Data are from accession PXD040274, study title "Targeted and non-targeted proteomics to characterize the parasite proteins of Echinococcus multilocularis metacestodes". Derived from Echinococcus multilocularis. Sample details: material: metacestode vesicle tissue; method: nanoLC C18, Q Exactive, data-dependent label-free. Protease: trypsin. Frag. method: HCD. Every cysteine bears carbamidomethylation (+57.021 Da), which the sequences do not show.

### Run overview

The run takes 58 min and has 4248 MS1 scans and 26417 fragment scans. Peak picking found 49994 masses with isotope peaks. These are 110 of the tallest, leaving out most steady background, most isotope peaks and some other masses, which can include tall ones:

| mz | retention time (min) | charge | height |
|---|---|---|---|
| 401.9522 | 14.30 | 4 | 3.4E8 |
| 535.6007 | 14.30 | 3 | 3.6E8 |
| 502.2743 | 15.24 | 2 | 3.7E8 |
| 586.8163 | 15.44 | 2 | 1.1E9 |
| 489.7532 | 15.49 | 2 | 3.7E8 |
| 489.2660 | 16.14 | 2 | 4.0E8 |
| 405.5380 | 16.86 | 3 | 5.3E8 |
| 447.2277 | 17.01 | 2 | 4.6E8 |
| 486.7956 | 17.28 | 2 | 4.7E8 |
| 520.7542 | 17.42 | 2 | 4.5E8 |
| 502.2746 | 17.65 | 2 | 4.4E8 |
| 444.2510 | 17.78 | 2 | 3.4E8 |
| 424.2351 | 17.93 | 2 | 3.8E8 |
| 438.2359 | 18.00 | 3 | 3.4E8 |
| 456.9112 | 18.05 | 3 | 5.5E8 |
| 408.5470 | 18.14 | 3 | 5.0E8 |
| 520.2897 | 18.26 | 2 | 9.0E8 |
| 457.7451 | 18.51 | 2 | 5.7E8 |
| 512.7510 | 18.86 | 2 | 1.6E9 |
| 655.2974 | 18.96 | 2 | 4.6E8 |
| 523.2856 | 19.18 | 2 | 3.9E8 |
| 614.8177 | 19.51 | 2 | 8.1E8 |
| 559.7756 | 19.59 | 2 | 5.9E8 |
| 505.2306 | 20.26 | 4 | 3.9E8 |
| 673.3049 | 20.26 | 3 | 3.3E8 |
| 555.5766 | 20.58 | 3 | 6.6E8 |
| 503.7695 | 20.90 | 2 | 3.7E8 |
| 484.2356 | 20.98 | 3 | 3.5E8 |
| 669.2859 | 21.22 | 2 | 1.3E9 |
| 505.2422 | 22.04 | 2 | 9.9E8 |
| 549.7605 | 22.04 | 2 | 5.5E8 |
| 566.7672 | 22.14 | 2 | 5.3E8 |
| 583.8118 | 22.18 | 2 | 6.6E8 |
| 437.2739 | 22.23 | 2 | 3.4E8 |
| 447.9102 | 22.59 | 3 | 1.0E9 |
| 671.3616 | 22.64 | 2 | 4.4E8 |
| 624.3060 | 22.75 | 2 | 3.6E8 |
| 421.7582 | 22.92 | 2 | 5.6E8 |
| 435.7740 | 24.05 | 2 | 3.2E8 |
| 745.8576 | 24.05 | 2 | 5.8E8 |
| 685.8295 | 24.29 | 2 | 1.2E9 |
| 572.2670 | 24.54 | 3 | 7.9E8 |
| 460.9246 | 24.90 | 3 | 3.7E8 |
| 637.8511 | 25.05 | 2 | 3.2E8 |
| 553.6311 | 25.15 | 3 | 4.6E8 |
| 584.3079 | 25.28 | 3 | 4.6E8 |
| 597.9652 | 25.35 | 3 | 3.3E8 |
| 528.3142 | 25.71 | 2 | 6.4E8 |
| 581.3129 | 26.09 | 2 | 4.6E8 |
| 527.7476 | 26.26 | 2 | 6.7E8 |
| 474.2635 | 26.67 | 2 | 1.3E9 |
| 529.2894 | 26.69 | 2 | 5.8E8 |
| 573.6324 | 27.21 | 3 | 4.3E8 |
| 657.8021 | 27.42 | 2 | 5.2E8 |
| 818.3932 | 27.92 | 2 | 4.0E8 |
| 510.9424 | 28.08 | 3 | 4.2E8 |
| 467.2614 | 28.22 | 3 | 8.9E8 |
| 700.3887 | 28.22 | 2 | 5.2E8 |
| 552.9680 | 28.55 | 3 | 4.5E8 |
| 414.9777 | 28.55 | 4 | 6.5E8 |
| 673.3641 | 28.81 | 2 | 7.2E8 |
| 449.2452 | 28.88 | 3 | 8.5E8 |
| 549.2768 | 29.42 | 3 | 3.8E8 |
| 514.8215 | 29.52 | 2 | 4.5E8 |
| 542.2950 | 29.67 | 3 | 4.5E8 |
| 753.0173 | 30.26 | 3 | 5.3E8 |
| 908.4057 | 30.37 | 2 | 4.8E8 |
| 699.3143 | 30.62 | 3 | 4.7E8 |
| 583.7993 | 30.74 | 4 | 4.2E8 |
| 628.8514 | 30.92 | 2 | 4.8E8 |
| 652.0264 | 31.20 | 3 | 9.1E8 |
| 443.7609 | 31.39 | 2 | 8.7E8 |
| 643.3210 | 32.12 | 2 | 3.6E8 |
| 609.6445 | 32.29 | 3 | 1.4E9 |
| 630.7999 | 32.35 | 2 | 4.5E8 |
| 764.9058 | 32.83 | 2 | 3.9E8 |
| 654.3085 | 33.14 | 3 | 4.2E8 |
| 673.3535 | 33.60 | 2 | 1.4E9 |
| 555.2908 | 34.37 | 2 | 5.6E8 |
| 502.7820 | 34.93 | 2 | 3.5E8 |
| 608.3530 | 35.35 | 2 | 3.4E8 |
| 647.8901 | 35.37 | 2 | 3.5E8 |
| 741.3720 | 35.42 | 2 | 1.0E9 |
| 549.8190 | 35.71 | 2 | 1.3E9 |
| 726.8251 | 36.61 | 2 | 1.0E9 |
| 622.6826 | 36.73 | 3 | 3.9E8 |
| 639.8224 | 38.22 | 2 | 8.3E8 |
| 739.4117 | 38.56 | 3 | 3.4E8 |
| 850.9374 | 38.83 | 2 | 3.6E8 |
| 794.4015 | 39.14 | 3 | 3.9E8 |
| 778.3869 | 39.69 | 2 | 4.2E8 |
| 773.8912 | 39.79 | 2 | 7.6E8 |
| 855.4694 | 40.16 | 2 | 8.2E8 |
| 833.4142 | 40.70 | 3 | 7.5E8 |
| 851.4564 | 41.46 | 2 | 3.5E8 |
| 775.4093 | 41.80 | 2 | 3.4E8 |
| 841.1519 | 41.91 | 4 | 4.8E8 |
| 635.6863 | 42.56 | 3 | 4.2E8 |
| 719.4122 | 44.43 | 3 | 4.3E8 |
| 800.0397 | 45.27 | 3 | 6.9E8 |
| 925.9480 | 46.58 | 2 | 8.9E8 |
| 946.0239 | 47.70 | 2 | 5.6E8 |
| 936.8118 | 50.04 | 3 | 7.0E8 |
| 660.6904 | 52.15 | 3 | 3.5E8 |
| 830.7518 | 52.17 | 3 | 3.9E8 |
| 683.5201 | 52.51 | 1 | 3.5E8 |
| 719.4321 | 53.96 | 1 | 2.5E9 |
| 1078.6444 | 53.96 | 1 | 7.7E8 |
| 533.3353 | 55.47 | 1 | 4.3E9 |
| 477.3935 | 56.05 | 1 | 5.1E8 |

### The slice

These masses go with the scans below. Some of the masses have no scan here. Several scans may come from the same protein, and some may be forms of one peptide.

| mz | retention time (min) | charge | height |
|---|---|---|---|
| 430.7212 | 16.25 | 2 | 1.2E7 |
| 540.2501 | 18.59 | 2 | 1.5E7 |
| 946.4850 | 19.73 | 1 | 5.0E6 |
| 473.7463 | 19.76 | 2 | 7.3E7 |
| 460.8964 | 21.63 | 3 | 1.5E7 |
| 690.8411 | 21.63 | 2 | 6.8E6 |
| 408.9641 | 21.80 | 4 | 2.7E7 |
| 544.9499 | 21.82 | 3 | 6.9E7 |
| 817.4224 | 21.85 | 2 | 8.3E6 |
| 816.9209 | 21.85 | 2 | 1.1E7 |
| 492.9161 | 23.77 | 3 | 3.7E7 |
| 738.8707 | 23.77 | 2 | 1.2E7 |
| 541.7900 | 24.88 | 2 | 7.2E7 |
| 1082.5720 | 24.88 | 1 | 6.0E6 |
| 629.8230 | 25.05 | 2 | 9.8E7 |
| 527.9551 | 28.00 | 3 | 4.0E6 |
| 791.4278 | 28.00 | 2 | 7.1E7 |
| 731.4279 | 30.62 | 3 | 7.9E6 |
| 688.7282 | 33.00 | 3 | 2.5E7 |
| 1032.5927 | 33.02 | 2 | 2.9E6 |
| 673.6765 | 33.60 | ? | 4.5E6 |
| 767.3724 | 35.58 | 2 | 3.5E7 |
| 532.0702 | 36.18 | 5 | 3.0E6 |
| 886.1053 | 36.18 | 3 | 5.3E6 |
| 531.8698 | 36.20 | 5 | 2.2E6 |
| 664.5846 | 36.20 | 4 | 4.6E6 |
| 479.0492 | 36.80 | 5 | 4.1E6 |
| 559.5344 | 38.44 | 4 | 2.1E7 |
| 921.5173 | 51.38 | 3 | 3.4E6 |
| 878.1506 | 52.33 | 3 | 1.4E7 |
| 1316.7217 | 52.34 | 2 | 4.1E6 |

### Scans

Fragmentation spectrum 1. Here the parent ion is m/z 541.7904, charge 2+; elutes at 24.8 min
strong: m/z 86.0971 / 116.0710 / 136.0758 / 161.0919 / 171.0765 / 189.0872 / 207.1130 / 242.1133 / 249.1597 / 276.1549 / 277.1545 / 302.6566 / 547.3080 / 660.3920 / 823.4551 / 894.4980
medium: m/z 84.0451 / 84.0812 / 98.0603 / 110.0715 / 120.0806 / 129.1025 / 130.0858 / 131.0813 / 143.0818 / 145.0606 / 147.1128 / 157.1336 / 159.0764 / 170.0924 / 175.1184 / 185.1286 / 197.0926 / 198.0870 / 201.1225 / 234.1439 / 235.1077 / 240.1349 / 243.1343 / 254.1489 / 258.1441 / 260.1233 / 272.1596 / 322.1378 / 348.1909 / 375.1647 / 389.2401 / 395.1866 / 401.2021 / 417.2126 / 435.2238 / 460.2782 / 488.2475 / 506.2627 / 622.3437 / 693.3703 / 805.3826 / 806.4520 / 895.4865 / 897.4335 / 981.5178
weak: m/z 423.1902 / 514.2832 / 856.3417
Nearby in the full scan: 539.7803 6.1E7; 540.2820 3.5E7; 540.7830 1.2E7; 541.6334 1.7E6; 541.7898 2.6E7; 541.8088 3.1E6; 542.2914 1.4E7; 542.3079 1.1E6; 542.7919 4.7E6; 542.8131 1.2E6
Best hit: TSAYISAIEK
Assignment confidence: confident, 99%
Source protein: Glutamate dehydrogenase (A0A068Y8H1)
Peaks accounted for: 147.1128 y1, 276.1549 y2, 389.2401 y3, 460.2782 y4, 547.3080 y5, 660.3920 y6, 823.4551 y7, 894.4980 y8, 981.5178 y9, 189.0872 b2, 260.1233 b3, 423.1902 b4, 129.1025 y1-H2O, 130.0858 y1-NH3, 258.1441 y2-H2O, 171.0765 b2-H2O, 242.1133 b3-H2O, 161.0919 a2, 131.0813 int(SA-CO), 157.1336 int(AI-CO), 159.0764 int(SA), 185.1286 int(AI), 201.1225 int(IS), 207.1130 int(AY-CO), 235.1077 int(AY), 243.1343 int(IE), 249.1597 int(YI-CO), 254.1489 int(ISA-H2O), 272.1596 int(ISA), 277.1545 int(YI), 322.1378 int(SAY), 348.1909 int(AYI), 401.2021 int(SAIE), 435.2238 int(SAYI), 84.0451 immonium E-H2O, 84.0812 immonium K-NH3, 86.0971 immonium L/I, 136.0758 immonium Y

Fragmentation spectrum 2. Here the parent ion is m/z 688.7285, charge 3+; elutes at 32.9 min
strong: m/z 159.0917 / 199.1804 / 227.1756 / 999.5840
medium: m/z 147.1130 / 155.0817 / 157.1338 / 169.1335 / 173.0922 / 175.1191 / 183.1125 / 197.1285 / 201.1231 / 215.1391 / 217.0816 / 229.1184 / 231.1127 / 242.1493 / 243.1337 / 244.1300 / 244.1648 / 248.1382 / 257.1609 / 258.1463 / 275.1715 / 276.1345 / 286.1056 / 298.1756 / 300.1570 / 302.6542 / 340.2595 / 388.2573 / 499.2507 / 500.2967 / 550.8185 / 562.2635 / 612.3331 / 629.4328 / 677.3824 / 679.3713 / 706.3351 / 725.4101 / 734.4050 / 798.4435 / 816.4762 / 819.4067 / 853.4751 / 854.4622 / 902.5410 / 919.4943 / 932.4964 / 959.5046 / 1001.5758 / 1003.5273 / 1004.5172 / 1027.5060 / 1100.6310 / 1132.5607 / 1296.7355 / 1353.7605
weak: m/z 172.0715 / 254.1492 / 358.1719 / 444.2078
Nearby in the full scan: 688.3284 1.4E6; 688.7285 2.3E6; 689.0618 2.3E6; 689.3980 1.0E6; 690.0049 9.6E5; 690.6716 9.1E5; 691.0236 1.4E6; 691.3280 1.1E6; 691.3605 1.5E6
Best hit: LILEGANGPVTPSADKILQK
Assignment confidence: confident, 99%
Source protein: Glutamate dehydrogenase (A0A068Y8H1)
Peaks accounted for: 147.1130 y1, 275.1715 y2, 388.2573 y3, 629.4328 y5, 902.5410 y8, 999.5840 y9, 500.2967 y9^2, 1100.6310 y10, 550.8185 y10^2, 1296.7355 y12, 1353.7605 y13, 677.3824 y13^2, 734.4050 y14^2, 798.4435 y16^2, 919.4943 y18^2, 227.1756 b2, 340.2595 b3, 257.1609 y2-H2O, 258.1463 y2-NH3, 725.4101 y14-H2O^2, 854.4622 y17-NH3^2, 199.1804 a2, 155.0817 int(GP), 169.1335 int(PV-CO), 172.0715 int(NG), 183.1125 int(VT-H2O), 197.1285 int(PV), 201.1231 int(VT), 215.1391 int(LE-CO), 242.1493 int(LQ), 243.1337 int(LE), 244.1300 int(DK), 254.1492 int(GPV), 298.1756 int(PVT), 300.1570 int(LEG), 499.2507 int(PSADK), 612.3331 int(PSADKI)

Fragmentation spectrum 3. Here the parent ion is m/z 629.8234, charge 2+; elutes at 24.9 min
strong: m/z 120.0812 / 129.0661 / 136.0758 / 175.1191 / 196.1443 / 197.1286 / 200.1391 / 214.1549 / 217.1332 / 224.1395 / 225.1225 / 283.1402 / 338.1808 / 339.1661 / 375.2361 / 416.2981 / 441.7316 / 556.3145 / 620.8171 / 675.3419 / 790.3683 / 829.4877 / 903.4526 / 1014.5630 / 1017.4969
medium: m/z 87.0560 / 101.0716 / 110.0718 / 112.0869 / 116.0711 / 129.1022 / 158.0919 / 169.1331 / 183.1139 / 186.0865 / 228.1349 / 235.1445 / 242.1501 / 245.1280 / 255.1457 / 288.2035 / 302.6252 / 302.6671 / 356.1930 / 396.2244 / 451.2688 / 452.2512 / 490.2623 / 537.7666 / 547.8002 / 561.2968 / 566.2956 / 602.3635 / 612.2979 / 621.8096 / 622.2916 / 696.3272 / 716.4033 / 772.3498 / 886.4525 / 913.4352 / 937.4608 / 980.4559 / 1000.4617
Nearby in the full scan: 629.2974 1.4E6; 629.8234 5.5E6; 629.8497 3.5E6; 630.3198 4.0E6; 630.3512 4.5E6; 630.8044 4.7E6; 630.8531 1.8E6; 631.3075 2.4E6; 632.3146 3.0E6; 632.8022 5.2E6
Best hit: QINIDNADSIR
Assignment confidence: confident, 99%
Source protein: Glutamate dehydrogenase (A0A068Y8H1)
Peaks accounted for: 175.1191 y1, 288.2035 y2, 375.2361 y3, 490.2623 y4, 561.2968 y5, 675.3419 y6, 790.3683 y7, 903.4526 y8, 1017.4969 y9, 242.1501 b2, 356.1930 b3, 158.0919 y1-NH3, 1000.4617 y9-NH3, 224.1395 b2-H2O, 225.1225 b2-NH3, 339.1661 b3-NH3, 451.2688 b4-H2O, 452.2512 b4-NH3, 566.2956 b5-H2O, 101.0716 a1, 214.1549 a2, 620.8171 p-H2O^2, 186.0865 int(NA), 200.1391 int(IN-CO), 228.1349 int(IN), 87.0560 immonium N, 112.0869 immonium R-NH3
Likely interfering peptide: FPGQLNADLRK, charge 2, m/z 629.85; its peaks: 245.1280 b2, 416.2981 y3, 602.3635 y5, 716.4033 y6, 829.4877 y7, 1014.5630 y9

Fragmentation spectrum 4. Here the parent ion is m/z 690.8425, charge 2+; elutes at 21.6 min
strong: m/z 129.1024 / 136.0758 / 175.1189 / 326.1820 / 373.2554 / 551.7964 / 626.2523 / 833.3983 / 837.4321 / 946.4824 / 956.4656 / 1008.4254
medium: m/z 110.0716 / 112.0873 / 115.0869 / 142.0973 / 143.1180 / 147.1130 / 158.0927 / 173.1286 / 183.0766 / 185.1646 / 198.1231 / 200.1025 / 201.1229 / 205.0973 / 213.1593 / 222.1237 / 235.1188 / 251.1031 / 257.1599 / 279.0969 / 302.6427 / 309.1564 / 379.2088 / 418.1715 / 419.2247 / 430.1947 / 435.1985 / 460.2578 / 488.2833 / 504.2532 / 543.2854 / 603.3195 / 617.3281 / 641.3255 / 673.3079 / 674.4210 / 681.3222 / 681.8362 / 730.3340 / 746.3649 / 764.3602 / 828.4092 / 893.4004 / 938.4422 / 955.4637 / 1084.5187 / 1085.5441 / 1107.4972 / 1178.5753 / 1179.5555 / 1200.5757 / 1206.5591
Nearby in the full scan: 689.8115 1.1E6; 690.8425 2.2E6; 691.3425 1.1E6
Best hit: YDRISEEDVVR
Assignment confidence: confident, 99%
Source protein: Glutamate dehydrogenase (A0A068Y8H1)
Peaks accounted for: 175.1189 y1, 373.2554 y3, 488.2833 y4, 617.3281 y5, 746.3649 y6, 833.3983 y7, 946.4824 y8, 551.7964 y9^2, 279.0969 b2, 435.1985 b3, 764.3602 b6, 893.4004 b7, 1008.4254 b8, 1107.4972 b9, 1206.5591 b10, 158.0927 y1-NH3, 257.1599 y2-NH3, 543.2854 y9-NH3^2, 1200.5757 y10-NH3, 418.1715 b3-NH3, 309.1564 b5-H2O^2, 251.1031 a2, 1178.5753 a10, 681.8362 p-H2O^2, 173.1286 int(IS-CO), 201.1229 int(IS), 112.0873 immonium R-NH3, 136.0758 immonium Y

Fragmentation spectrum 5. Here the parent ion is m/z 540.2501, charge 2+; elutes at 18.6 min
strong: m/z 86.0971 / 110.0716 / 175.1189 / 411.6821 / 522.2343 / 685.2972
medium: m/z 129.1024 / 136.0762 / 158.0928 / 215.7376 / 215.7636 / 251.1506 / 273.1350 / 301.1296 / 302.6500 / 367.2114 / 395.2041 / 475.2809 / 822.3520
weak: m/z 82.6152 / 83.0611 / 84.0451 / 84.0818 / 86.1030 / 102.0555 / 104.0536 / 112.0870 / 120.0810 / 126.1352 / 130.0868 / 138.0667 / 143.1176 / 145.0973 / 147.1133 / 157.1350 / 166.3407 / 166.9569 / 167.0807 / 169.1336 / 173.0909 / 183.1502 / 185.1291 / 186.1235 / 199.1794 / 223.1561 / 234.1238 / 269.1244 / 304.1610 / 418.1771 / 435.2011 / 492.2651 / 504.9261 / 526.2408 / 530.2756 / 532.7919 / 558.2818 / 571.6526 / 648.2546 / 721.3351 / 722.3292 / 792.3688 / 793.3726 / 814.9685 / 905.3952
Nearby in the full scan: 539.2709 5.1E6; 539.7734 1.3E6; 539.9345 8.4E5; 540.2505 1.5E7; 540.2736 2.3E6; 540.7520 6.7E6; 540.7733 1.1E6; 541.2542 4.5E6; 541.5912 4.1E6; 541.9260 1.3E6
Best hit: SGLHYSMER
Assignment confidence: confident, 99%
Source protein: Glutamate dehydrogenase (A0A068Y8H1)
Peaks accounted for: 175.1189 y1, 304.1610 y2, 435.2011 y3, 522.2343 y4, 685.2972 y5, 822.3520 y6, 411.6821 y6^2, 395.2041 b4, 158.0928 y1-NH3, 418.1771 y3-NH3, 367.2114 a4, 223.1561 int(LH-CO), 251.1506 int(LH), 273.1350 int(HY-CO), 301.1296 int(HY), 84.0451 immonium E-H2O, 86.0971 immonium L/I, 102.0555 immonium E, 104.0536 immonium M, 110.0716 immonium H, 112.0870 immonium R-NH3, 136.0762 immonium Y

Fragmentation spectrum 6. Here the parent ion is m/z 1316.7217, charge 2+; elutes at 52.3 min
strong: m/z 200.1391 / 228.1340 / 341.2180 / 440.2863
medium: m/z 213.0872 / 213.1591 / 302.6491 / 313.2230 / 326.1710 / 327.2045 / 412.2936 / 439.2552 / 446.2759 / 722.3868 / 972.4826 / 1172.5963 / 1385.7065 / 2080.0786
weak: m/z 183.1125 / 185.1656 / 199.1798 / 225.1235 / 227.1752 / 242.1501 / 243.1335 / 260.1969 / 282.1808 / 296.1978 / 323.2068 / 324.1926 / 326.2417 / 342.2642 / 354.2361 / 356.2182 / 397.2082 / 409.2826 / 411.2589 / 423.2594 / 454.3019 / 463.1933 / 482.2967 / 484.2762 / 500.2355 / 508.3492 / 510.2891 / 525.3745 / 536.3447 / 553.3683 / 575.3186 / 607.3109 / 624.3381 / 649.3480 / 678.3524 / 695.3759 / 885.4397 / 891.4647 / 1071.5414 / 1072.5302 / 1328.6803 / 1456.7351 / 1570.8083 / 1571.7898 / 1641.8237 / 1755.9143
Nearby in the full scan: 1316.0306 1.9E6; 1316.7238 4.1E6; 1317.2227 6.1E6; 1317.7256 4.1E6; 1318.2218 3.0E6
Best hit: NILVIPDLLANAGGVTVSYFEWLK
Assignment confidence: confident, 99%
Source protein: Glutamate dehydrogenase (A0A068Y8H1)
Peaks accounted for: 260.1969 y2, 446.2759 y3, 575.3186 y4, 722.3868 y5, 972.4826 y7, 1071.5414 y8, 1172.5963 y9, 1328.6803 y11, 1385.7065 y12, 1456.7351 y13, 1641.8237 y15, 2080.0786 y19, 228.1340 b2, 341.2180 b3, 440.2863 b4, 553.3683 b5, 323.2068 b3-H2O, 324.1926 b3-NH3, 423.2594 b4-NH3, 536.3447 b5-NH3, 200.1391 a2, 313.2230 a3, 412.2936 a4, 525.3745 a5, 185.1656 int(LV-CO), 199.1798 int(IL-CO), 213.0872 int(PD), 213.1591 int(LV), 227.1752 int(IL), 326.1710 int(IPD), 326.2417 int(ILV), 439.2552 int(IPDL), 510.2891 int(PDLLA), 624.3381 int(PDLLAN)

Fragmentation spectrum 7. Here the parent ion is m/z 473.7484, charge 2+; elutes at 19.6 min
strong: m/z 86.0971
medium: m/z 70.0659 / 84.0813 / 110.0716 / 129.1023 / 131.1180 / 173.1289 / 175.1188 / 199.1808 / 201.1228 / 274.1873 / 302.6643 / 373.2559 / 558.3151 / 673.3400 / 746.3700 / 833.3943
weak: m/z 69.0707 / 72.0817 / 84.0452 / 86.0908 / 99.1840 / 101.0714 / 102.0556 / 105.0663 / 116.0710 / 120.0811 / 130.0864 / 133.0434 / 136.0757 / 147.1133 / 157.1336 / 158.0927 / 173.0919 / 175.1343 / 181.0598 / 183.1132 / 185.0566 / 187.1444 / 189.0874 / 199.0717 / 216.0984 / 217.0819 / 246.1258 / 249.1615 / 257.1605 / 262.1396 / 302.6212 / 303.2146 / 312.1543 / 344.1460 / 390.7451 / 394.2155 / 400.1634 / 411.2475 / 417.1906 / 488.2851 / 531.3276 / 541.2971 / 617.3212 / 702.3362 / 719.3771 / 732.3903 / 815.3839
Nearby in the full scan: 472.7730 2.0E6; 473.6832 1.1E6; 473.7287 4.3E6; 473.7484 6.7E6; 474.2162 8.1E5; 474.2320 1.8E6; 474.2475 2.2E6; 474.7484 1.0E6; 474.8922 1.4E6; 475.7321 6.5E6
Compared with scan 4, this peptide measures about 434.19 Da lighter. The peaks in common include scan 4's y1, y3, y4, y5, y6 and y7.
Best hit: ISEEDVVR
Assignment confidence: probable, 90%
Source protein: Glutamate dehydrogenase (A0A068Y8H1)
Peaks accounted for: 175.1188 y1, 274.1873 y2, 373.2559 y3, 488.2851 y4, 617.3212 y5, 746.3700 y6, 833.3943 y7, 201.1228 b2, 158.0927 y1-NH3, 257.1605 y2-NH3, 815.3839 y7-H2O, 183.1132 b2-H2O, 312.1543 b3-H2O, 173.1289 a2, 189.0874 int(SE-CO), 199.0717 int(SE-H2O), 217.0819 int(SE), 344.1460 int(EDV), 72.0817 immonium V, 84.0452 immonium E-H2O, 86.0971 immonium L/I, 102.0556 immonium E

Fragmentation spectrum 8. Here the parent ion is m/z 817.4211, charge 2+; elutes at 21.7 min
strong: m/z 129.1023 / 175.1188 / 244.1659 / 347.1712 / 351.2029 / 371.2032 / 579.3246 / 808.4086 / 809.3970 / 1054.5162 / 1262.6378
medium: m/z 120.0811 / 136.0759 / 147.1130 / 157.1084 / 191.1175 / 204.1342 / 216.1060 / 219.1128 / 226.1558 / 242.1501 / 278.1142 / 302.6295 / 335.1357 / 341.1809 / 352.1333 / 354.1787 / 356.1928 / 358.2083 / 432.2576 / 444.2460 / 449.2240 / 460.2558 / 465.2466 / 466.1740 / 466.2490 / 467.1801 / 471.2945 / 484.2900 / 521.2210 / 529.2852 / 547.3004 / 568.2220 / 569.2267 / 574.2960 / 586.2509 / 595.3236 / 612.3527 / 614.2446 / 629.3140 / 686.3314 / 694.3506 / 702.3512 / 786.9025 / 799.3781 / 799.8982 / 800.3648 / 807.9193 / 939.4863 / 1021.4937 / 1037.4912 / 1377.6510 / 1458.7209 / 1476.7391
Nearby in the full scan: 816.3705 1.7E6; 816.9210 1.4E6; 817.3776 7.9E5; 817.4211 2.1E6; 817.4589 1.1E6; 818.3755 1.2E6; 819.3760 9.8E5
Best hit: RVDIQPTEDFKER as its M+1 isotope
Assignment confidence: confident, 99%
Source protein: Glutamate dehydrogenase (A0A068Y8H1)
Peaks accounted for: 175.1188 y1, 432.2576 y3, 579.3246 y4, 694.3506 y5, 1021.4937 y8, 1262.6378 y10, 1476.7391 y12, 371.2032 b3, 484.2900 b4, 939.4863 b8, 1054.5162 b9, 1458.7209 b12, 157.1084 y1-H2O, 354.1787 b3-NH3, 595.3236 b5-NH3, 1037.4912 b9-NH3, 807.9193 p-H2O^2, 808.4086 p-NH3^2, 242.1501 int(IQ), 120.0811 immonium F

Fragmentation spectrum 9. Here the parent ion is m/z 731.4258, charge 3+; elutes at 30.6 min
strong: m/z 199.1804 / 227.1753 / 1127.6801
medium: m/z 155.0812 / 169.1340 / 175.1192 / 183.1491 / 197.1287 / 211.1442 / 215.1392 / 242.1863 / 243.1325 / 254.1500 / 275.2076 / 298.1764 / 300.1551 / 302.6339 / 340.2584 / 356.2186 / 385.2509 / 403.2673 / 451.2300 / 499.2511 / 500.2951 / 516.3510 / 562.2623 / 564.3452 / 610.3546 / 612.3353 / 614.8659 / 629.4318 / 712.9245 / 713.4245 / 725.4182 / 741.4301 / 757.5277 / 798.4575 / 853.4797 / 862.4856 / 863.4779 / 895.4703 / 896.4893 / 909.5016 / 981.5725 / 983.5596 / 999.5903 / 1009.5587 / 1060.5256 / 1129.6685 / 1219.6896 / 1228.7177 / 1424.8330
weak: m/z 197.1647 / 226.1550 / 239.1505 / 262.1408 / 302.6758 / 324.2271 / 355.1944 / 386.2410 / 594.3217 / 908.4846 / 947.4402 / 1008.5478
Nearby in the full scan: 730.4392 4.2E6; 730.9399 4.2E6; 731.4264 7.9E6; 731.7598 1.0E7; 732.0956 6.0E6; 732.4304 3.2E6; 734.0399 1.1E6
Relative to scan 2, this peptide measures about 128.09 Da heavier. The peaks in common include scan 2's b2 and b3. Moved by the same mass: scan 2's y1 to 275.2076 (y2 here), y2 to 403.2673 (y3 here), y3 to 516.3510 (y4 here), y5 to 757.5277 (y6 here), y9 to 1127.6801 (y10 here).
Best hit: LILEGANGPVTPSADKILQKK
Assignment confidence: confident, 99%
Source protein: Glutamate dehydrogenase (A0A068Y8H1)
Peaks accounted for: 275.2076 y2, 403.2673 y3, 516.3510 y4, 629.4318 y5, 757.5277 y6, 1127.6801 y10, 564.3452 y10^2, 1228.7177 y11, 614.8659 y11^2, 1424.8330 y13, 712.9245 y13^2, 741.4301 y14^2, 798.4575 y15^2, 862.4856 y17^2, 983.5596 y19^2, 227.1753 b2, 340.2584 b3, 386.2410 y3-NH3, 853.4797 y17-H2O^2, 199.1804 a2, 725.4182 p-H2O^3, 155.0812 int(GP), 169.1340 int(PV-CO), 197.1287 int(PV), 215.1392 int(LE-CO), 242.1863 int(KI), 243.1325 int(LE), 254.1500 int(GPV), 298.1764 int(PVT), 300.1551 int(LEG), 355.1944 int(GPVT), 356.2186 int(ILE), 499.2511 int(PSADK), 612.3353 int(PSADKI), 713.4245 y13^2 iso1

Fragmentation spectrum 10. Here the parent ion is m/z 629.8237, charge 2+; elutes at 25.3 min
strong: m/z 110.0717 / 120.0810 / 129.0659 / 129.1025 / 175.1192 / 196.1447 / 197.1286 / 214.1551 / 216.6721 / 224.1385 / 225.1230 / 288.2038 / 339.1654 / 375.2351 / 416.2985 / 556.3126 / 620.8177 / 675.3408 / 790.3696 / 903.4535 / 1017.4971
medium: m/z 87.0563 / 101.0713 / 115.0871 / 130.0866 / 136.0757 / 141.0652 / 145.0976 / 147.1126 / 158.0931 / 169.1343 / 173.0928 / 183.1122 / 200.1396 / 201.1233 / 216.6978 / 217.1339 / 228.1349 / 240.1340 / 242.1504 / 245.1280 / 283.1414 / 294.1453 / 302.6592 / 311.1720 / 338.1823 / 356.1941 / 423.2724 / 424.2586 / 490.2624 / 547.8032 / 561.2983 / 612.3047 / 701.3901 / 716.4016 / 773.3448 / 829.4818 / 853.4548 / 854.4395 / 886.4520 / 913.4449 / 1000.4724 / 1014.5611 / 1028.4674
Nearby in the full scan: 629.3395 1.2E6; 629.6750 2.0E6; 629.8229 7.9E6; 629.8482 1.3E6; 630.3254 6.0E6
The same precursor as scan 3 and at about the same time. Shared peaks include scan 3's y2, y3, y4, y5, y6, y7, y8 and y9.
Best hit: QINIDNADSIR
Assignment confidence: confident, 99%
Source protein: Glutamate dehydrogenase (A0A068Y8H1)
Peaks accounted for: 175.1192 y1, 288.2038 y2, 375.2351 y3, 490.2624 y4, 561.2983 y5, 675.3408 y6, 790.3696 y7, 903.4535 y8, 1017.4971 y9, 242.1504 b2, 356.1941 b3, 158.0931 y1-NH3, 773.3448 y7-NH3, 1000.4724 y9-NH3, 224.1385 b2-H2O, 225.1230 b2-NH3, 338.1823 b3-H2O, 339.1654 b3-NH3, 101.0713 a1, 214.1551 a2, 620.8177 p-H2O^2, 183.1122 int(SI-H2O), 200.1396 int(IN-CO), 201.1233 int(SI), 228.1349 int(IN), 87.0563 immonium N

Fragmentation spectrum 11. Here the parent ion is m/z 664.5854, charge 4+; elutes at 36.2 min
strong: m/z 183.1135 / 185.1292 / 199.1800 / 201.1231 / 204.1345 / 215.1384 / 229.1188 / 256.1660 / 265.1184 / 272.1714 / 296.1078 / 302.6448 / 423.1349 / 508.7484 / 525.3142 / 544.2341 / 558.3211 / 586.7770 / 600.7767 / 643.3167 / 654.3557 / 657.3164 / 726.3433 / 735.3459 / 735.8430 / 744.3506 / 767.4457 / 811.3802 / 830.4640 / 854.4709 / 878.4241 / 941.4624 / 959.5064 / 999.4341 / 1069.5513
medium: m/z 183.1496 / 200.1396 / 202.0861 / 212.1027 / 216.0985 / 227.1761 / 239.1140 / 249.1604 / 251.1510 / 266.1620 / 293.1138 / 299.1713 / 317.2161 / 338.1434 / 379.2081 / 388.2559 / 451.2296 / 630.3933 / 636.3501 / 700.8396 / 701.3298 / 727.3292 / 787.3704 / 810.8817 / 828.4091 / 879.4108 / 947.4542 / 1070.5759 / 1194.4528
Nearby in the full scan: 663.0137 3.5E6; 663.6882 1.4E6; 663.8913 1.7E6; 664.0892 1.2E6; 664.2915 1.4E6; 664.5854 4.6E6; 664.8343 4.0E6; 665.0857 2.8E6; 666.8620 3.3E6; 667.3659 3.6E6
Best hit: YEKDNHYHILSSVSQSLEHALGK
Assignment confidence: confident, 99%
Source protein: Glutamate dehydrogenase (A0A068Y8H1)
Peaks accounted for: 204.1345 y2, 317.2161 y3, 388.2559 y4, 525.3142 y5, 654.3557 y6, 767.4457 y7, 854.4709 y8, 1069.5513 y10, 293.1138 b2, 544.2341 b8^2, 600.7767 b9^2, 657.3164 b10^2, 700.8396 b11^2, 744.3506 b12^2, 636.3501 y6-H2O, 735.3459 b12-H2O^2, 735.8430 b12-NH3^2, 265.1184 a2, 338.1434 int(EHA), 379.2081 int(HALG), 451.2296 int(LEHA)

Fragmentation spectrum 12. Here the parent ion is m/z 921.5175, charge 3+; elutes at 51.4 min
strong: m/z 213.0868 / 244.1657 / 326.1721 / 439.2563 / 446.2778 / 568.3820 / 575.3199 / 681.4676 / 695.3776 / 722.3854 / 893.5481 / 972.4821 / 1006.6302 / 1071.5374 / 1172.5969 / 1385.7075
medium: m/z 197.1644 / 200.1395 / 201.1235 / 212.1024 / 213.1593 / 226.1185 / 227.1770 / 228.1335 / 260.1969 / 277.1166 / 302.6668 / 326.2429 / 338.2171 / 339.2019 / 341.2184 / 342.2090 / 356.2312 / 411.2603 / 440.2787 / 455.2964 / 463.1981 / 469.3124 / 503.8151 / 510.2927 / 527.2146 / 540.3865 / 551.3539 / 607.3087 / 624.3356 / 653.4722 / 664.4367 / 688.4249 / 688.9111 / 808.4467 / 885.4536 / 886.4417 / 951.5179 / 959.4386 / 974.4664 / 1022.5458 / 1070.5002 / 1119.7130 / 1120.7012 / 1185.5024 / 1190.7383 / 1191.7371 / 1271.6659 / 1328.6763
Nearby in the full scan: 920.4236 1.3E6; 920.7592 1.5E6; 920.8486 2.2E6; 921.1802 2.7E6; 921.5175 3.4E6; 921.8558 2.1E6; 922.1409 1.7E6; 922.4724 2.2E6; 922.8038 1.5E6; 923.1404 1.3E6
Best hit: KNILVIPDLLANAGGVTVSYFEWLK as its M+2 isotope
Assignment confidence: probable, 95%
Source protein: Glutamate dehydrogenase (A0A068Y8H1)
Peaks accounted for: 260.1969 y2, 446.2778 y3, 575.3199 y4, 722.3854 y5, 885.4536 y6, 972.4821 y7, 1071.5374 y8, 1172.5969 y9, 1271.6659 y10, 1328.6763 y11, 1385.7075 y12, 356.2312 b3, 469.3124 b4, 568.3820 b5, 681.4676 b6, 893.5481 b8, 1006.6302 b9, 503.8151 b9^2, 1119.7130 b10, 1190.7383 b11, 688.4249 b13^2, 226.1185 b2-NH3, 338.2171 b3-H2O, 339.2019 b3-NH3, 551.3539 b5-NH3, 664.4367 b6-NH3, 540.3865 a5, 653.4722 a6, 200.1395 int(NI-CO), 201.1235 int(VT), 213.0868 int(PD), 213.1593 int(LV), 227.1770 int(IL), 228.1335 int(NI), 277.1166 int(FE), 326.1721 int(IPD), 326.2429 int(ILV), 341.2184 int(NIL), 439.2563 int(IPDL), 463.1981 int(FEW), 510.2927 int(PDLLA), 527.2146 int(SYFE), 624.3356 int(PDLLAN), 1191.7371 b11 iso1

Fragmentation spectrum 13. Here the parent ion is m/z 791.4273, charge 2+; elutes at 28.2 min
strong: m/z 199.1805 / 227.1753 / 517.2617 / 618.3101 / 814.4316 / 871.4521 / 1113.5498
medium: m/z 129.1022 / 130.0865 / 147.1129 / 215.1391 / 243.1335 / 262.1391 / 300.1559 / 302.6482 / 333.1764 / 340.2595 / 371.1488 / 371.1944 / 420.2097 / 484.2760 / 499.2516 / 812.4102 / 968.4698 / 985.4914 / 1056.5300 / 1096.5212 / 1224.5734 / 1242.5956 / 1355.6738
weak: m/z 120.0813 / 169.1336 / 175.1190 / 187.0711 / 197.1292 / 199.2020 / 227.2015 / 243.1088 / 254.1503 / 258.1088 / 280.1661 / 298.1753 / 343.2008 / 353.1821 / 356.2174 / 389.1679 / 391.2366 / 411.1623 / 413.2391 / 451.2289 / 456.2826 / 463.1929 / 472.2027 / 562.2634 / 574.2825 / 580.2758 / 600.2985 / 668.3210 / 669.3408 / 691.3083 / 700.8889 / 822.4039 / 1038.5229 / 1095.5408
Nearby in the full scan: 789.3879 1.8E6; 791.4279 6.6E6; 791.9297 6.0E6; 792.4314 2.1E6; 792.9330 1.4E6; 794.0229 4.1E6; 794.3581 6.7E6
Compared with scan 2, the neutral mass is about 482.32 Da lighter. The peaks in common include that scan's b2, b3 and y1. Moved by the same mass: that scan's y8 to 420.2097 (y4 here), y9 to 517.2617 (y5 here), y10 to 618.3101 (y6 here), y13 to 871.4521 (y9 here).
Best hit: LILEGANGPVTPSADK
Assignment confidence: confident, 99%
Source protein: Glutamate dehydrogenase (A0A068Y8H1)
Peaks accounted for: 147.1129 y1, 262.1391 y2, 333.1764 y3, 420.2097 y4, 517.2617 y5, 618.3101 y6, 814.4316 y8, 871.4521 y9, 985.4914 y10, 1056.5300 y11, 1113.5498 y12, 1242.5956 y13, 1355.6738 y14, 227.1753 b2, 340.2595 b3, 129.1022 y1-H2O, 130.0865 y1-NH3, 499.2516 y5-H2O, 600.2985 y6-H2O, 968.4698 y10-NH3, 1038.5229 y11-H2O, 1095.5408 y12-H2O, 1096.5212 y12-NH3, 1224.5734 y13-H2O, 669.3408 y14-H2O^2, 199.1805 a2, 169.1336 int(PV-CO), 187.0711 int(EG), 197.1292 int(PV), 215.1391 int(LE-CO), 243.1088 int(GAN), 243.1335 int(LE), 254.1503 int(GPV), 258.1088 int(EGA), 280.1661 int(PVT-H2O), 298.1753 int(PVT), 300.1559 int(LEG), 356.2174 int(ILE), 371.1944 int(LEGA), 413.2391 int(ILEG)

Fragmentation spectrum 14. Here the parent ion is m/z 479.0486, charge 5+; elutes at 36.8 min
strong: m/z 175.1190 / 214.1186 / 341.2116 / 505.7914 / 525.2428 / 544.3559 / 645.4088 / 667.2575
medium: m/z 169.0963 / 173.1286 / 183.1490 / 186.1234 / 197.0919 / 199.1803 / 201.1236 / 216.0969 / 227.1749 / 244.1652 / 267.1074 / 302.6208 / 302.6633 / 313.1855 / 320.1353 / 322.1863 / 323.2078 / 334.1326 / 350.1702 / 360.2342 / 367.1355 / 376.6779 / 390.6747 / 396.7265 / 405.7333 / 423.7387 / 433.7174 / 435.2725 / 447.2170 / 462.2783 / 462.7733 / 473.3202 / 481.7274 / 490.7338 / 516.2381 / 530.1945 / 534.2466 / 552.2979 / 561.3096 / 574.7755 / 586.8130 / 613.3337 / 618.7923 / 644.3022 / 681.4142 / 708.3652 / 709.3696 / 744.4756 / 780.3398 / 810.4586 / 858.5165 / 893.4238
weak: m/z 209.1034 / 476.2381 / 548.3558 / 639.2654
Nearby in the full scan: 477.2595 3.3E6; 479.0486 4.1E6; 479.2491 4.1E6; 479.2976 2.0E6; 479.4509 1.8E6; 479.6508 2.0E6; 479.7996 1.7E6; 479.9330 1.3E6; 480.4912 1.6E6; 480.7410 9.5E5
Best hit: DNHYHILSSVSQSLEHALGKR
Assignment confidence: confident, 99%
Source protein: Glutamate dehydrogenase (A0A068Y8H1)
Peaks accounted for: 175.1190 y1, 360.2342 y3, 473.3202 y4, 544.3559 y5, 681.4142 y6, 341.2116 y6^2, 810.4586 y7, 405.7333 y7^2, 462.2783 y8^2, 505.7914 y9^2, 613.3337 y11^2, 367.1355 b3, 530.1945 b4, 667.2575 b5, 334.1326 b5^2, 780.3398 b6, 390.6747 b6^2, 893.4238 b7, 447.2170 b7^2, 490.7338 b8^2, 534.2466 b9^2, 396.7265 y7-H2O^2, 561.3096 y10-NH3^2, 481.7274 b8-H2O^2, 525.2428 b9-H2O^2, 574.7755 b10-H2O^2, 618.7923 b11-NH3^2, 639.2654 a5, 173.1286 int(LS-CO), 186.1234 int(GK), 199.1803 int(IL-CO), 201.1236 int(LS), 209.1034 int(HA), 216.0969 int(SQ), 227.1749 int(IL), 267.1074 int(EH)
Likely interfering peptide: VNVPILFR, charge 2, m/z 479.30; its peaks: 214.1186 b2, 313.1855 b3, 322.1863 y2, 435.2725 y3, 548.3558 y4, 645.4088 y5, 744.4756 y6, 858.5165 y7

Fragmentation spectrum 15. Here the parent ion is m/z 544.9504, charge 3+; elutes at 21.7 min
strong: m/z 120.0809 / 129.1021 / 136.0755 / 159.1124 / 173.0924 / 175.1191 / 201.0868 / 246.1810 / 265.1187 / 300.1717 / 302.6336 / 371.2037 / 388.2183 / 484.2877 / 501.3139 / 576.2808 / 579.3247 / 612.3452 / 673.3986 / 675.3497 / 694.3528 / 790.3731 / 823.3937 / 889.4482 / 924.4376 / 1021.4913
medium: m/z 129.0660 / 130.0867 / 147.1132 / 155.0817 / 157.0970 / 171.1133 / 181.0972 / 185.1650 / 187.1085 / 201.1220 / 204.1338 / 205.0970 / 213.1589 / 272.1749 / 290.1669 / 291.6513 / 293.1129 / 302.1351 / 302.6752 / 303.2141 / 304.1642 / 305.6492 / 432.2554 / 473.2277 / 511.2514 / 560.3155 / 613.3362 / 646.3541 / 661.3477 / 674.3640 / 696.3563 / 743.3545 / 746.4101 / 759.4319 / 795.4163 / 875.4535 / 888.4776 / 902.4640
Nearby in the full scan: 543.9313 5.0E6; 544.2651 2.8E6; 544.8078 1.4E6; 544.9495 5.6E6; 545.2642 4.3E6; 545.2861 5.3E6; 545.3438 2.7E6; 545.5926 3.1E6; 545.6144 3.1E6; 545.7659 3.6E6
Best hit: RVDIQPTEDFKER
Assignment confidence: confident, 99%
Source protein: Glutamate dehydrogenase (A0A068Y8H1)
Peaks accounted for: 175.1191 y1, 304.1642 y2, 432.2554 y3, 579.3247 y4, 290.1669 y4^2, 694.3528 y5, 823.3937 y6, 924.4376 y7, 1021.4913 y8, 511.2514 y8^2, 371.2037 b3, 484.2877 b4, 612.3452 b5, 120.0809 b2-NH3^2
Likely interfering peptide: AEVDVGMPSGK, charge 2, m/z 545.27; its peaks: 147.1132 y1, 201.0868 b2, 204.1338 y2, 388.2183 y4, 576.2808 y6, 675.3497 y7, 790.3731 y8, 889.4482 y9

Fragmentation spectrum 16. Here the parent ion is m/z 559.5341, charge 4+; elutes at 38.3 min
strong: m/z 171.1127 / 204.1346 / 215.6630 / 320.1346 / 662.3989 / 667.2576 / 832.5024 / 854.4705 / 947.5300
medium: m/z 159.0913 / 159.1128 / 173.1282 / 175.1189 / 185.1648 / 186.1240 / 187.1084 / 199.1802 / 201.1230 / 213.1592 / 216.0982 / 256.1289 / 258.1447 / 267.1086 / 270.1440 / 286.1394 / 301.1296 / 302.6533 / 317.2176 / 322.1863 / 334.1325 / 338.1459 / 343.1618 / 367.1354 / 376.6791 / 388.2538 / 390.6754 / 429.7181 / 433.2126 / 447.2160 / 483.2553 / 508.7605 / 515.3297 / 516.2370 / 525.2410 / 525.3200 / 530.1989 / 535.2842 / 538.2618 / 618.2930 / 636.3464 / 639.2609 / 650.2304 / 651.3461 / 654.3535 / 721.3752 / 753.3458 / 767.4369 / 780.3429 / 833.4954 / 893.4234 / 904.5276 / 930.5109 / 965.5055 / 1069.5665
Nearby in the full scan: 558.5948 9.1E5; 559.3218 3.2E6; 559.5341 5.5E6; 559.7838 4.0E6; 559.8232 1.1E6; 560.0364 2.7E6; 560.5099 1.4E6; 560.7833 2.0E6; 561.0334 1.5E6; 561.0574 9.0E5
Against scan 14, this peptide measures about 156.10 Da lighter. Recurring here: that scan's b3, b4, b5, b5^2, b6, b6^2, b7 and b7^2. Moved by the same mass: scan 14's y3 to 204.1346 (y2 here), y4 to 317.2176 (y3 here), y5 to 388.2538 (y4 here), y6 to 525.3200 (y5 here), y7 to 654.3535 (y6 here).
Best hit: DNHYHILSSVSQSLEHALGK
Assignment confidence: confident, 99%
Source protein: Glutamate dehydrogenase (A0A068Y8H1)
Peaks accounted for: 204.1346 y2, 317.2176 y3, 159.1128 y3^2, 388.2538 y4, 525.3200 y5, 654.3535 y6, 767.4369 y7, 854.4705 y8, 1069.5665 y10, 535.2842 y10^2, 367.1354 b3, 530.1989 b4, 667.2576 b5, 334.1325 b5^2, 780.3429 b6, 390.6754 b6^2, 893.4234 b7, 447.2160 b7^2, 186.1240 y2-H2O, 187.1084 y2-NH3, 636.3464 y6-H2O, 965.5055 y9-NH3, 483.2553 y9-NH3^2, 650.2304 b5-NH3, 525.2410 b9-H2O^2, 618.2930 b11-H2O^2, 639.2609 a5, 320.1346 int(EHA-H2O), 322.1863 int(HAL), 338.1459 int(EHA)
Likely interfering peptide: AVDGIFQVLR, charge 2, m/z 559.32; its peaks: 171.1127 b2, 175.1189 y1, 286.1394 b3, 343.1618 b4, 515.3297 y4, 662.3989 y5, 832.5024 y7, 947.5300 y8

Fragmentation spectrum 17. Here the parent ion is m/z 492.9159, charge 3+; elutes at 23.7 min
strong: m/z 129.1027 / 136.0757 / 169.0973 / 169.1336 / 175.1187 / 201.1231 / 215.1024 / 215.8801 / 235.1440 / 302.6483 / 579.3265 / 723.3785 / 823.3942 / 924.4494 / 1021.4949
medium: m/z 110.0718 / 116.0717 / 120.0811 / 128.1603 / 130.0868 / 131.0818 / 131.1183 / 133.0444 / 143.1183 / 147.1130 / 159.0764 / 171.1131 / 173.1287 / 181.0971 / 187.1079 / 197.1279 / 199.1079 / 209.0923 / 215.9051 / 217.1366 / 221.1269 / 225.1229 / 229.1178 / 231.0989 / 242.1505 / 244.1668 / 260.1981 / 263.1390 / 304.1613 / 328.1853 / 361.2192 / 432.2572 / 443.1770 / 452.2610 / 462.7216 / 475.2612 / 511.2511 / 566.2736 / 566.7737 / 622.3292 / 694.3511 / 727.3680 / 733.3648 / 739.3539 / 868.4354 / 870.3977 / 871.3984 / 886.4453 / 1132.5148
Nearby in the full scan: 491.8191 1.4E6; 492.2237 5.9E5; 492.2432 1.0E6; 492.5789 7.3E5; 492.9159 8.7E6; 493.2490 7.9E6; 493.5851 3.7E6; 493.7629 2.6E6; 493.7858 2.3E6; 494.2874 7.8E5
Against scan 15, the neutral mass is about 156.10 Da lighter. Shared peaks include that scan's y2, y3, y4, y5, y6, y7, y8 and y8^2. Shifted by that mass: that scan's b3 to 215.1024 (b2 here), b4 to 328.1853 (b3 here).
Best hit: VDIQPTEDFKER
Assignment confidence: confident, 99%
Source protein: Glutamate dehydrogenase (A0A068Y8H1)
Peaks accounted for: 175.1187 y1, 304.1613 y2, 432.2572 y3, 579.3265 y4, 694.3511 y5, 823.3942 y6, 924.4494 y7, 462.7216 y7^2, 1021.4949 y8, 511.2511 y8^2, 215.1024 b2, 328.1853 b3, 566.2736 y9-H2O^2, 187.1079 a2, 443.1770 int(PTED), 120.0811 immonium F, 566.7737 y9-H2O^2 iso1

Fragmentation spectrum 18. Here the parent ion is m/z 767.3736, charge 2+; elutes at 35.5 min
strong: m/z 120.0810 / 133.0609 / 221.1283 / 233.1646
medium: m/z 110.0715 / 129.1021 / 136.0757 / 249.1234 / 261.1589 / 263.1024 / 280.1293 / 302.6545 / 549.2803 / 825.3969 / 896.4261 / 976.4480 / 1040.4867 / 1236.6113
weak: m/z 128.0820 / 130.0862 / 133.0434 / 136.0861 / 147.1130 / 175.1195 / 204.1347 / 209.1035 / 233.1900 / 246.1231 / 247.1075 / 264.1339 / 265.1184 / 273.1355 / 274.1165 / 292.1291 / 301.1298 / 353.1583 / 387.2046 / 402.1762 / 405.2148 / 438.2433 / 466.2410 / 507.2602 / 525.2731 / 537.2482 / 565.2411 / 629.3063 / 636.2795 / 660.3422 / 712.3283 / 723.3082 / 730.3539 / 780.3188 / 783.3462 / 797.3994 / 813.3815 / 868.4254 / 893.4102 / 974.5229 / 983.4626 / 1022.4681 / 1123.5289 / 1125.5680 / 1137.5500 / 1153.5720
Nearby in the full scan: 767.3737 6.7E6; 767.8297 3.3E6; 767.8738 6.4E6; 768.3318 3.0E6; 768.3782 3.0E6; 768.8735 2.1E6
Best hit: IFYTYHASGLTFN
Assignment confidence: confident, 99%
Source protein: Glutamate dehydrogenase (A0A068Y8H1)
Peaks accounted for: 133.0609 y1, 280.1293 y2, 261.1589 b2, 525.2731 b4, 825.3969 b6, 896.4261 b7, 983.4626 b8, 1040.4867 b9, 1153.5720 b10, 263.1024 y2-NH3, 507.2602 b4-H2O, 1022.4681 b9-H2O, 1236.6113 b11-H2O, 233.1646 a2, 797.3994 a6, 1125.5680 a10, 209.1035 int(HA), 221.1283 int(TF-CO), 247.1075 int(YT-H2O), 249.1234 int(TF), 265.1184 int(YT), 273.1355 int(YH-CO), 301.1298 int(YH), 353.1583 int(HASG), 402.1762 int(TYH), 565.2411 int(YTYH), 110.0715 immonium H, 120.0810 immonium F, 136.0757 immonium Y

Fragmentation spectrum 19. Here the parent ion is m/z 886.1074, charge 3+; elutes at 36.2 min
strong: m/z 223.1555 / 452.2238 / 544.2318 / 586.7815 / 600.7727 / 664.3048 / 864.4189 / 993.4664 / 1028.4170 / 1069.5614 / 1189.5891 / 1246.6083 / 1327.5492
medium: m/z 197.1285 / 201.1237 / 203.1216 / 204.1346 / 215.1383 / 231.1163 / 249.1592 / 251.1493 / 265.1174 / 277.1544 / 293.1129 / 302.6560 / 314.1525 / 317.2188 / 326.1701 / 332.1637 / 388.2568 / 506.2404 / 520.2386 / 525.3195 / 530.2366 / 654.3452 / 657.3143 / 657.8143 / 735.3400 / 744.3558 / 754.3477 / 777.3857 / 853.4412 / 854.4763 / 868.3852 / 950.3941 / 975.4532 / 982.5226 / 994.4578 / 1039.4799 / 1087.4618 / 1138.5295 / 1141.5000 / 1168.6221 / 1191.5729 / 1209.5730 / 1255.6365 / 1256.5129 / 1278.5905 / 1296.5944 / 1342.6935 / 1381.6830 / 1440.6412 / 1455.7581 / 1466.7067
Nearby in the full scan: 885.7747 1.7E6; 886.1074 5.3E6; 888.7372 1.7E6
Best hit: YEKDNHYHILSSVSQSLEHALGK as its M+1 isotope
Assignment confidence: confident, 99%
Source protein: Glutamate dehydrogenase (A0A068Y8H1)
Peaks accounted for: 204.1346 y2, 317.2188 y3, 388.2568 y4, 525.3195 y5, 654.3452 y6, 854.4763 y8, 982.5226 y9, 1069.5614 y10, 1168.6221 y11, 1342.6935 y13, 1455.7581 y14, 1246.6083 y22^2, 293.1129 b2, 950.3941 b7, 1087.4618 b8, 544.2318 b8^2, 600.7727 b9^2, 657.3143 b10^2, 744.3558 b12^2, 1296.5944 b10-NH3, 735.3400 b12-H2O^2, 265.1174 a2, 657.8143 b10^2 iso1

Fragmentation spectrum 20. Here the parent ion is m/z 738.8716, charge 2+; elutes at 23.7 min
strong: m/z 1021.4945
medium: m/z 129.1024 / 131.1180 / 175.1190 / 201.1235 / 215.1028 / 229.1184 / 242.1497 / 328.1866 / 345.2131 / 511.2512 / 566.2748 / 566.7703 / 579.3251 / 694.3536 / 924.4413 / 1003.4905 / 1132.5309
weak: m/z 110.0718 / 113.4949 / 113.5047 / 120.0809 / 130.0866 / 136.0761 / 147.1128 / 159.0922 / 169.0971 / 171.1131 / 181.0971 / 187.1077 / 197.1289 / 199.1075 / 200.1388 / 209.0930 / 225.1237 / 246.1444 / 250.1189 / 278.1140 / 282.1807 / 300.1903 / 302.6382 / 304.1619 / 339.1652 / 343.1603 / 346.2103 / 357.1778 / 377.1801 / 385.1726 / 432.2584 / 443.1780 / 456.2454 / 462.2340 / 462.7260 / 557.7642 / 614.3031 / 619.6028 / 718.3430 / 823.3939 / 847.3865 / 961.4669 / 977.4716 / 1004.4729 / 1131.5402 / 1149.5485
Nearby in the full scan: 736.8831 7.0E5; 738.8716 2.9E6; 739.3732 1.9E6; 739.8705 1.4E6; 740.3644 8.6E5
The same neutral mass as scan 17, in a different charge state and at about the same time. The peaks in common include scan 17's y3, y4, y5, y6, y7, y7^2, y8 and y8^2.
Best hit: VDIQPTEDFKER
Assignment confidence: confident, 99%
Source protein: Glutamate dehydrogenase (A0A068Y8H1)
Peaks accounted for: 175.1190 y1, 304.1619 y2, 432.2584 y3, 579.3251 y4, 694.3536 y5, 823.3939 y6, 924.4413 y7, 462.7260 y7^2, 1021.4945 y8, 511.2512 y8^2, 1149.5485 y9, 215.1028 b2, 328.1866 b3, 456.2454 b4, 1003.4905 y8-H2O, 1004.4729 y8-NH3, 1131.5402 y9-H2O, 1132.5309 y9-NH3, 566.2748 y9-H2O^2, 566.7703 y9-NH3^2, 187.1077 a2, 300.1903 a3, 171.1131 int(PT-CO), 181.0971 int(PT-H2O), 199.1075 int(PT), 201.1235 int(DI-CO), 229.1184 int(DI), 242.1497 int(IQ), 357.1778 int(DIQ), 443.1780 int(PTED), 718.3430 int(PTEDFK), 120.0809 immonium F

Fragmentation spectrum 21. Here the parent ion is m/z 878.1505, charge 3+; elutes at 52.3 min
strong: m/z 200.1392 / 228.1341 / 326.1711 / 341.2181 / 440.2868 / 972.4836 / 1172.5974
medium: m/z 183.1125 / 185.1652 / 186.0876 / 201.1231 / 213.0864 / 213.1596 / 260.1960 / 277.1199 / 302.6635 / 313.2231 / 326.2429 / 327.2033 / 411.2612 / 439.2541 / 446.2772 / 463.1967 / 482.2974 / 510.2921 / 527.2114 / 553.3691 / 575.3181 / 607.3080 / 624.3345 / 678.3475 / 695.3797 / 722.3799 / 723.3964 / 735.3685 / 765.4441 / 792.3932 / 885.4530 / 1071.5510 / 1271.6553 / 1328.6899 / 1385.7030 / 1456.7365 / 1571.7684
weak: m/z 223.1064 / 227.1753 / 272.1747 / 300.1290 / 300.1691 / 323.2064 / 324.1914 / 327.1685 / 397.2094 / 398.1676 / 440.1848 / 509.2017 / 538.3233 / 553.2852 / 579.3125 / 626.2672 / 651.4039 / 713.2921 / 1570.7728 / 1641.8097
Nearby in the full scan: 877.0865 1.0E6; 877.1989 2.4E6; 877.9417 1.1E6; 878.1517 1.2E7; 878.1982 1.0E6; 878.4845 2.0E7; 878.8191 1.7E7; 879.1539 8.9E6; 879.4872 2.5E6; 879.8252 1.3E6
Same neutral mass as scan 6, at another charge and at about the same time. Recurring here: scan 6's y5, y7, y8, y9, y11, y12, y13 and y15.
Best hit: NILVIPDLLANAGGVTVSYFEWLK
Assignment confidence: confident, 99%
Source protein: Glutamate dehydrogenase (A0A068Y8H1)
Peaks accounted for: 260.1960 y2, 446.2772 y3, 575.3181 y4, 722.3799 y5, 885.4530 y6, 972.4836 y7, 1071.5510 y8, 1172.5974 y9, 1271.6553 y10, 1328.6899 y11, 1385.7030 y12, 1456.7365 y13, 1570.7728 y14, 1641.8097 y15, 228.1341 b2, 341.2181 b3, 440.2868 b4, 553.3691 b5, 765.4441 b7, 323.2064 b3-H2O, 324.1914 b3-NH3, 200.1392 a2, 313.2231 a3, 183.1125 int(VT-H2O), 185.1652 int(LV-CO), 186.0876 int(AN), 201.1231 int(VT), 213.0864 int(PD), 213.1596 int(LV), 227.1753 int(IL), 272.1747 int(WL-CO), 277.1199 int(FE), 300.1290 int(NAGG), 300.1691 int(WL), 326.1711 int(IPD), 326.2429 int(ILV), 398.1676 int(SYF), 439.2541 int(IPDL), 463.1967 int(FEW), 510.2921 int(PDLLA), 527.2114 int(SYFE), 624.3345 int(PDLLAN), 1571.7684 y14 iso1

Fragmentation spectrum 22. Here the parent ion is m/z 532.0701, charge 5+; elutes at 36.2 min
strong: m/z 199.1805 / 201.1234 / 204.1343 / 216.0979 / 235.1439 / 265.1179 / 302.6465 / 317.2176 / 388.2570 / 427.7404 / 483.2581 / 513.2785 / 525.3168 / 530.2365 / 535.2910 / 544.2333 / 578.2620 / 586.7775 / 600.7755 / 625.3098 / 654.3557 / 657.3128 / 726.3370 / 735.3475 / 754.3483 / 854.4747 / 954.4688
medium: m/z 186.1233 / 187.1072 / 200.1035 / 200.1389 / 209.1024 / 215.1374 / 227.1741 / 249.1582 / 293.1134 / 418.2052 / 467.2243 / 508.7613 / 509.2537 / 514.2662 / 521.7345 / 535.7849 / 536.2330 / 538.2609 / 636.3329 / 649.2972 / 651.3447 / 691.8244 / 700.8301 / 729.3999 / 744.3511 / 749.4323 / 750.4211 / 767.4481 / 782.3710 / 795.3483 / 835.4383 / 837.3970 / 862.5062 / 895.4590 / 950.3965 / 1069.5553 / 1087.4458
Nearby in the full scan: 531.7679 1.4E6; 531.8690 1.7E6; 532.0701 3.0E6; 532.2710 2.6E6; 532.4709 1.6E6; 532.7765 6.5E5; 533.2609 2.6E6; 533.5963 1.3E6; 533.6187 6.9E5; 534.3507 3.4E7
Best hit: YEKDNHYHILSSVSQSLEHALGK as its M+1 isotope
Assignment confidence: confident, 99%
Source protein: Glutamate dehydrogenase (A0A068Y8H1)
Peaks accounted for: 204.1343 y2, 317.2176 y3, 388.2570 y4, 525.3168 y5, 654.3557 y6, 767.4481 y7, 854.4747 y8, 427.7404 y8^2, 1069.5553 y10, 535.2910 y10^2, 293.1134 b2, 536.2330 b4, 950.3965 b7, 1087.4458 b8, 544.2333 b8^2, 600.7755 b9^2, 657.3128 b10^2, 700.8301 b11^2, 744.3511 b12^2, 837.3970 b14^2, 186.1233 y2-H2O, 187.1072 y2-NH3, 749.4323 y7-H2O, 750.4211 y7-NH3, 483.2581 y9-NH3^2, 691.8244 b11-H2O^2, 735.3475 b12-H2O^2, 265.1179 a2, 199.1805 int(IL-CO), 201.1234 int(LS), 209.1024 int(HA), 216.0979 int(SQ), 227.1741 int(IL), 467.2243 int(SLEH)

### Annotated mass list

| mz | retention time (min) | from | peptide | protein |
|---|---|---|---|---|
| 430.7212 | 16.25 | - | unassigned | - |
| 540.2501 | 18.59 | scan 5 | SGLHYSMER | Glutamate dehydrogenase (A0A068Y8H1) |
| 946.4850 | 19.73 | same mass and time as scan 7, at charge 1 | ISEEDVVR | Glutamate dehydrogenase (A0A068Y8H1) |
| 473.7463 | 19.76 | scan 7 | ISEEDVVR | Glutamate dehydrogenase (A0A068Y8H1) |
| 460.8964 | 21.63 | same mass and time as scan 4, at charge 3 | YDRISEEDVVR | Glutamate dehydrogenase (A0A068Y8H1) |
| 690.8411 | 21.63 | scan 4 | YDRISEEDVVR | Glutamate dehydrogenase (A0A068Y8H1) |
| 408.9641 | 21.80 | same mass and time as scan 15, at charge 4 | RVDIQPTEDFKER | Glutamate dehydrogenase (A0A068Y8H1) |
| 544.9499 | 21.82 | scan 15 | RVDIQPTEDFKER | Glutamate dehydrogenase (A0A068Y8H1) |
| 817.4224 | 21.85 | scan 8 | RVDIQPTEDFKER as its M+1 isotope | Glutamate dehydrogenase (A0A068Y8H1) |
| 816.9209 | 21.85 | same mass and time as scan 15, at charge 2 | RVDIQPTEDFKER | Glutamate dehydrogenase (A0A068Y8H1) |
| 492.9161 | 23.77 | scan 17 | VDIQPTEDFKER | Glutamate dehydrogenase (A0A068Y8H1) |
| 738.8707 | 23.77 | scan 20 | VDIQPTEDFKER | Glutamate dehydrogenase (A0A068Y8H1) |
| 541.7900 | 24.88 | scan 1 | TSAYISAIEK | Glutamate dehydrogenase (A0A068Y8H1) |
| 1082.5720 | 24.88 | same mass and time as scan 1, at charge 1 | TSAYISAIEK | Glutamate dehydrogenase (A0A068Y8H1) |
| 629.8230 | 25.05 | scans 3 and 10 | QINIDNADSIR | Glutamate dehydrogenase (A0A068Y8H1) |
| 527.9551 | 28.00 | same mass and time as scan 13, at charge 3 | LILEGANGPVTPSADK | Glutamate dehydrogenase (A0A068Y8H1) |
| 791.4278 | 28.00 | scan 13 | LILEGANGPVTPSADK | Glutamate dehydrogenase (A0A068Y8H1) |
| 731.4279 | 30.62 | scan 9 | LILEGANGPVTPSADKILQKK | Glutamate dehydrogenase (A0A068Y8H1) |
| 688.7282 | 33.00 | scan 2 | LILEGANGPVTPSADKILQK | Glutamate dehydrogenase (A0A068Y8H1) |
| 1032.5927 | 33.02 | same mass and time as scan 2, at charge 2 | LILEGANGPVTPSADKILQK | Glutamate dehydrogenase (A0A068Y8H1) |
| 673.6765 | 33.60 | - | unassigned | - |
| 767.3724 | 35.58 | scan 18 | IFYTYHASGLTFN | Glutamate dehydrogenase (A0A068Y8H1) |
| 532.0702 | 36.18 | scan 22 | YEKDNHYHILSSVSQSLEHALGK as its M+1 isotope | Glutamate dehydrogenase (A0A068Y8H1) |
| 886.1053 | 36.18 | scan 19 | YEKDNHYHILSSVSQSLEHALGK as its M+1 isotope | Glutamate dehydrogenase (A0A068Y8H1) |
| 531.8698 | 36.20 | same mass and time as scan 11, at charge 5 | YEKDNHYHILSSVSQSLEHALGK | Glutamate dehydrogenase (A0A068Y8H1) |
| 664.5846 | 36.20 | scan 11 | YEKDNHYHILSSVSQSLEHALGK | Glutamate dehydrogenase (A0A068Y8H1) |
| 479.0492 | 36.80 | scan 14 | DNHYHILSSVSQSLEHALGKR | Glutamate dehydrogenase (A0A068Y8H1) |
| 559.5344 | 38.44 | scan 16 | DNHYHILSSVSQSLEHALGK | Glutamate dehydrogenase (A0A068Y8H1) |
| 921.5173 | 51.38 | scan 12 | KNILVIPDLLANAGGVTVSYFEWLK as its M+2 isotope | Glutamate dehydrogenase (A0A068Y8H1) |
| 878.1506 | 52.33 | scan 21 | NILVIPDLLANAGGVTVSYFEWLK | Glutamate dehydrogenase (A0A068Y8H1) |
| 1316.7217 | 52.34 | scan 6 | NILVIPDLLANAGGVTVSYFEWLK | Glutamate dehydrogenase (A0A068Y8H1) |

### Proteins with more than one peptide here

- Scans 1, 2, 3, 4, 5, 6, 7, 8, 9, 10, 11, 12, 13, 14, 15, 16, 17, 18, 19, 20, 21 and 22: 16 peptides of Glutamate dehydrogenase (A0A068Y8H1). These scans cover residues 354-364, 367-411, 425-480 and 500-522 of its 522 residues.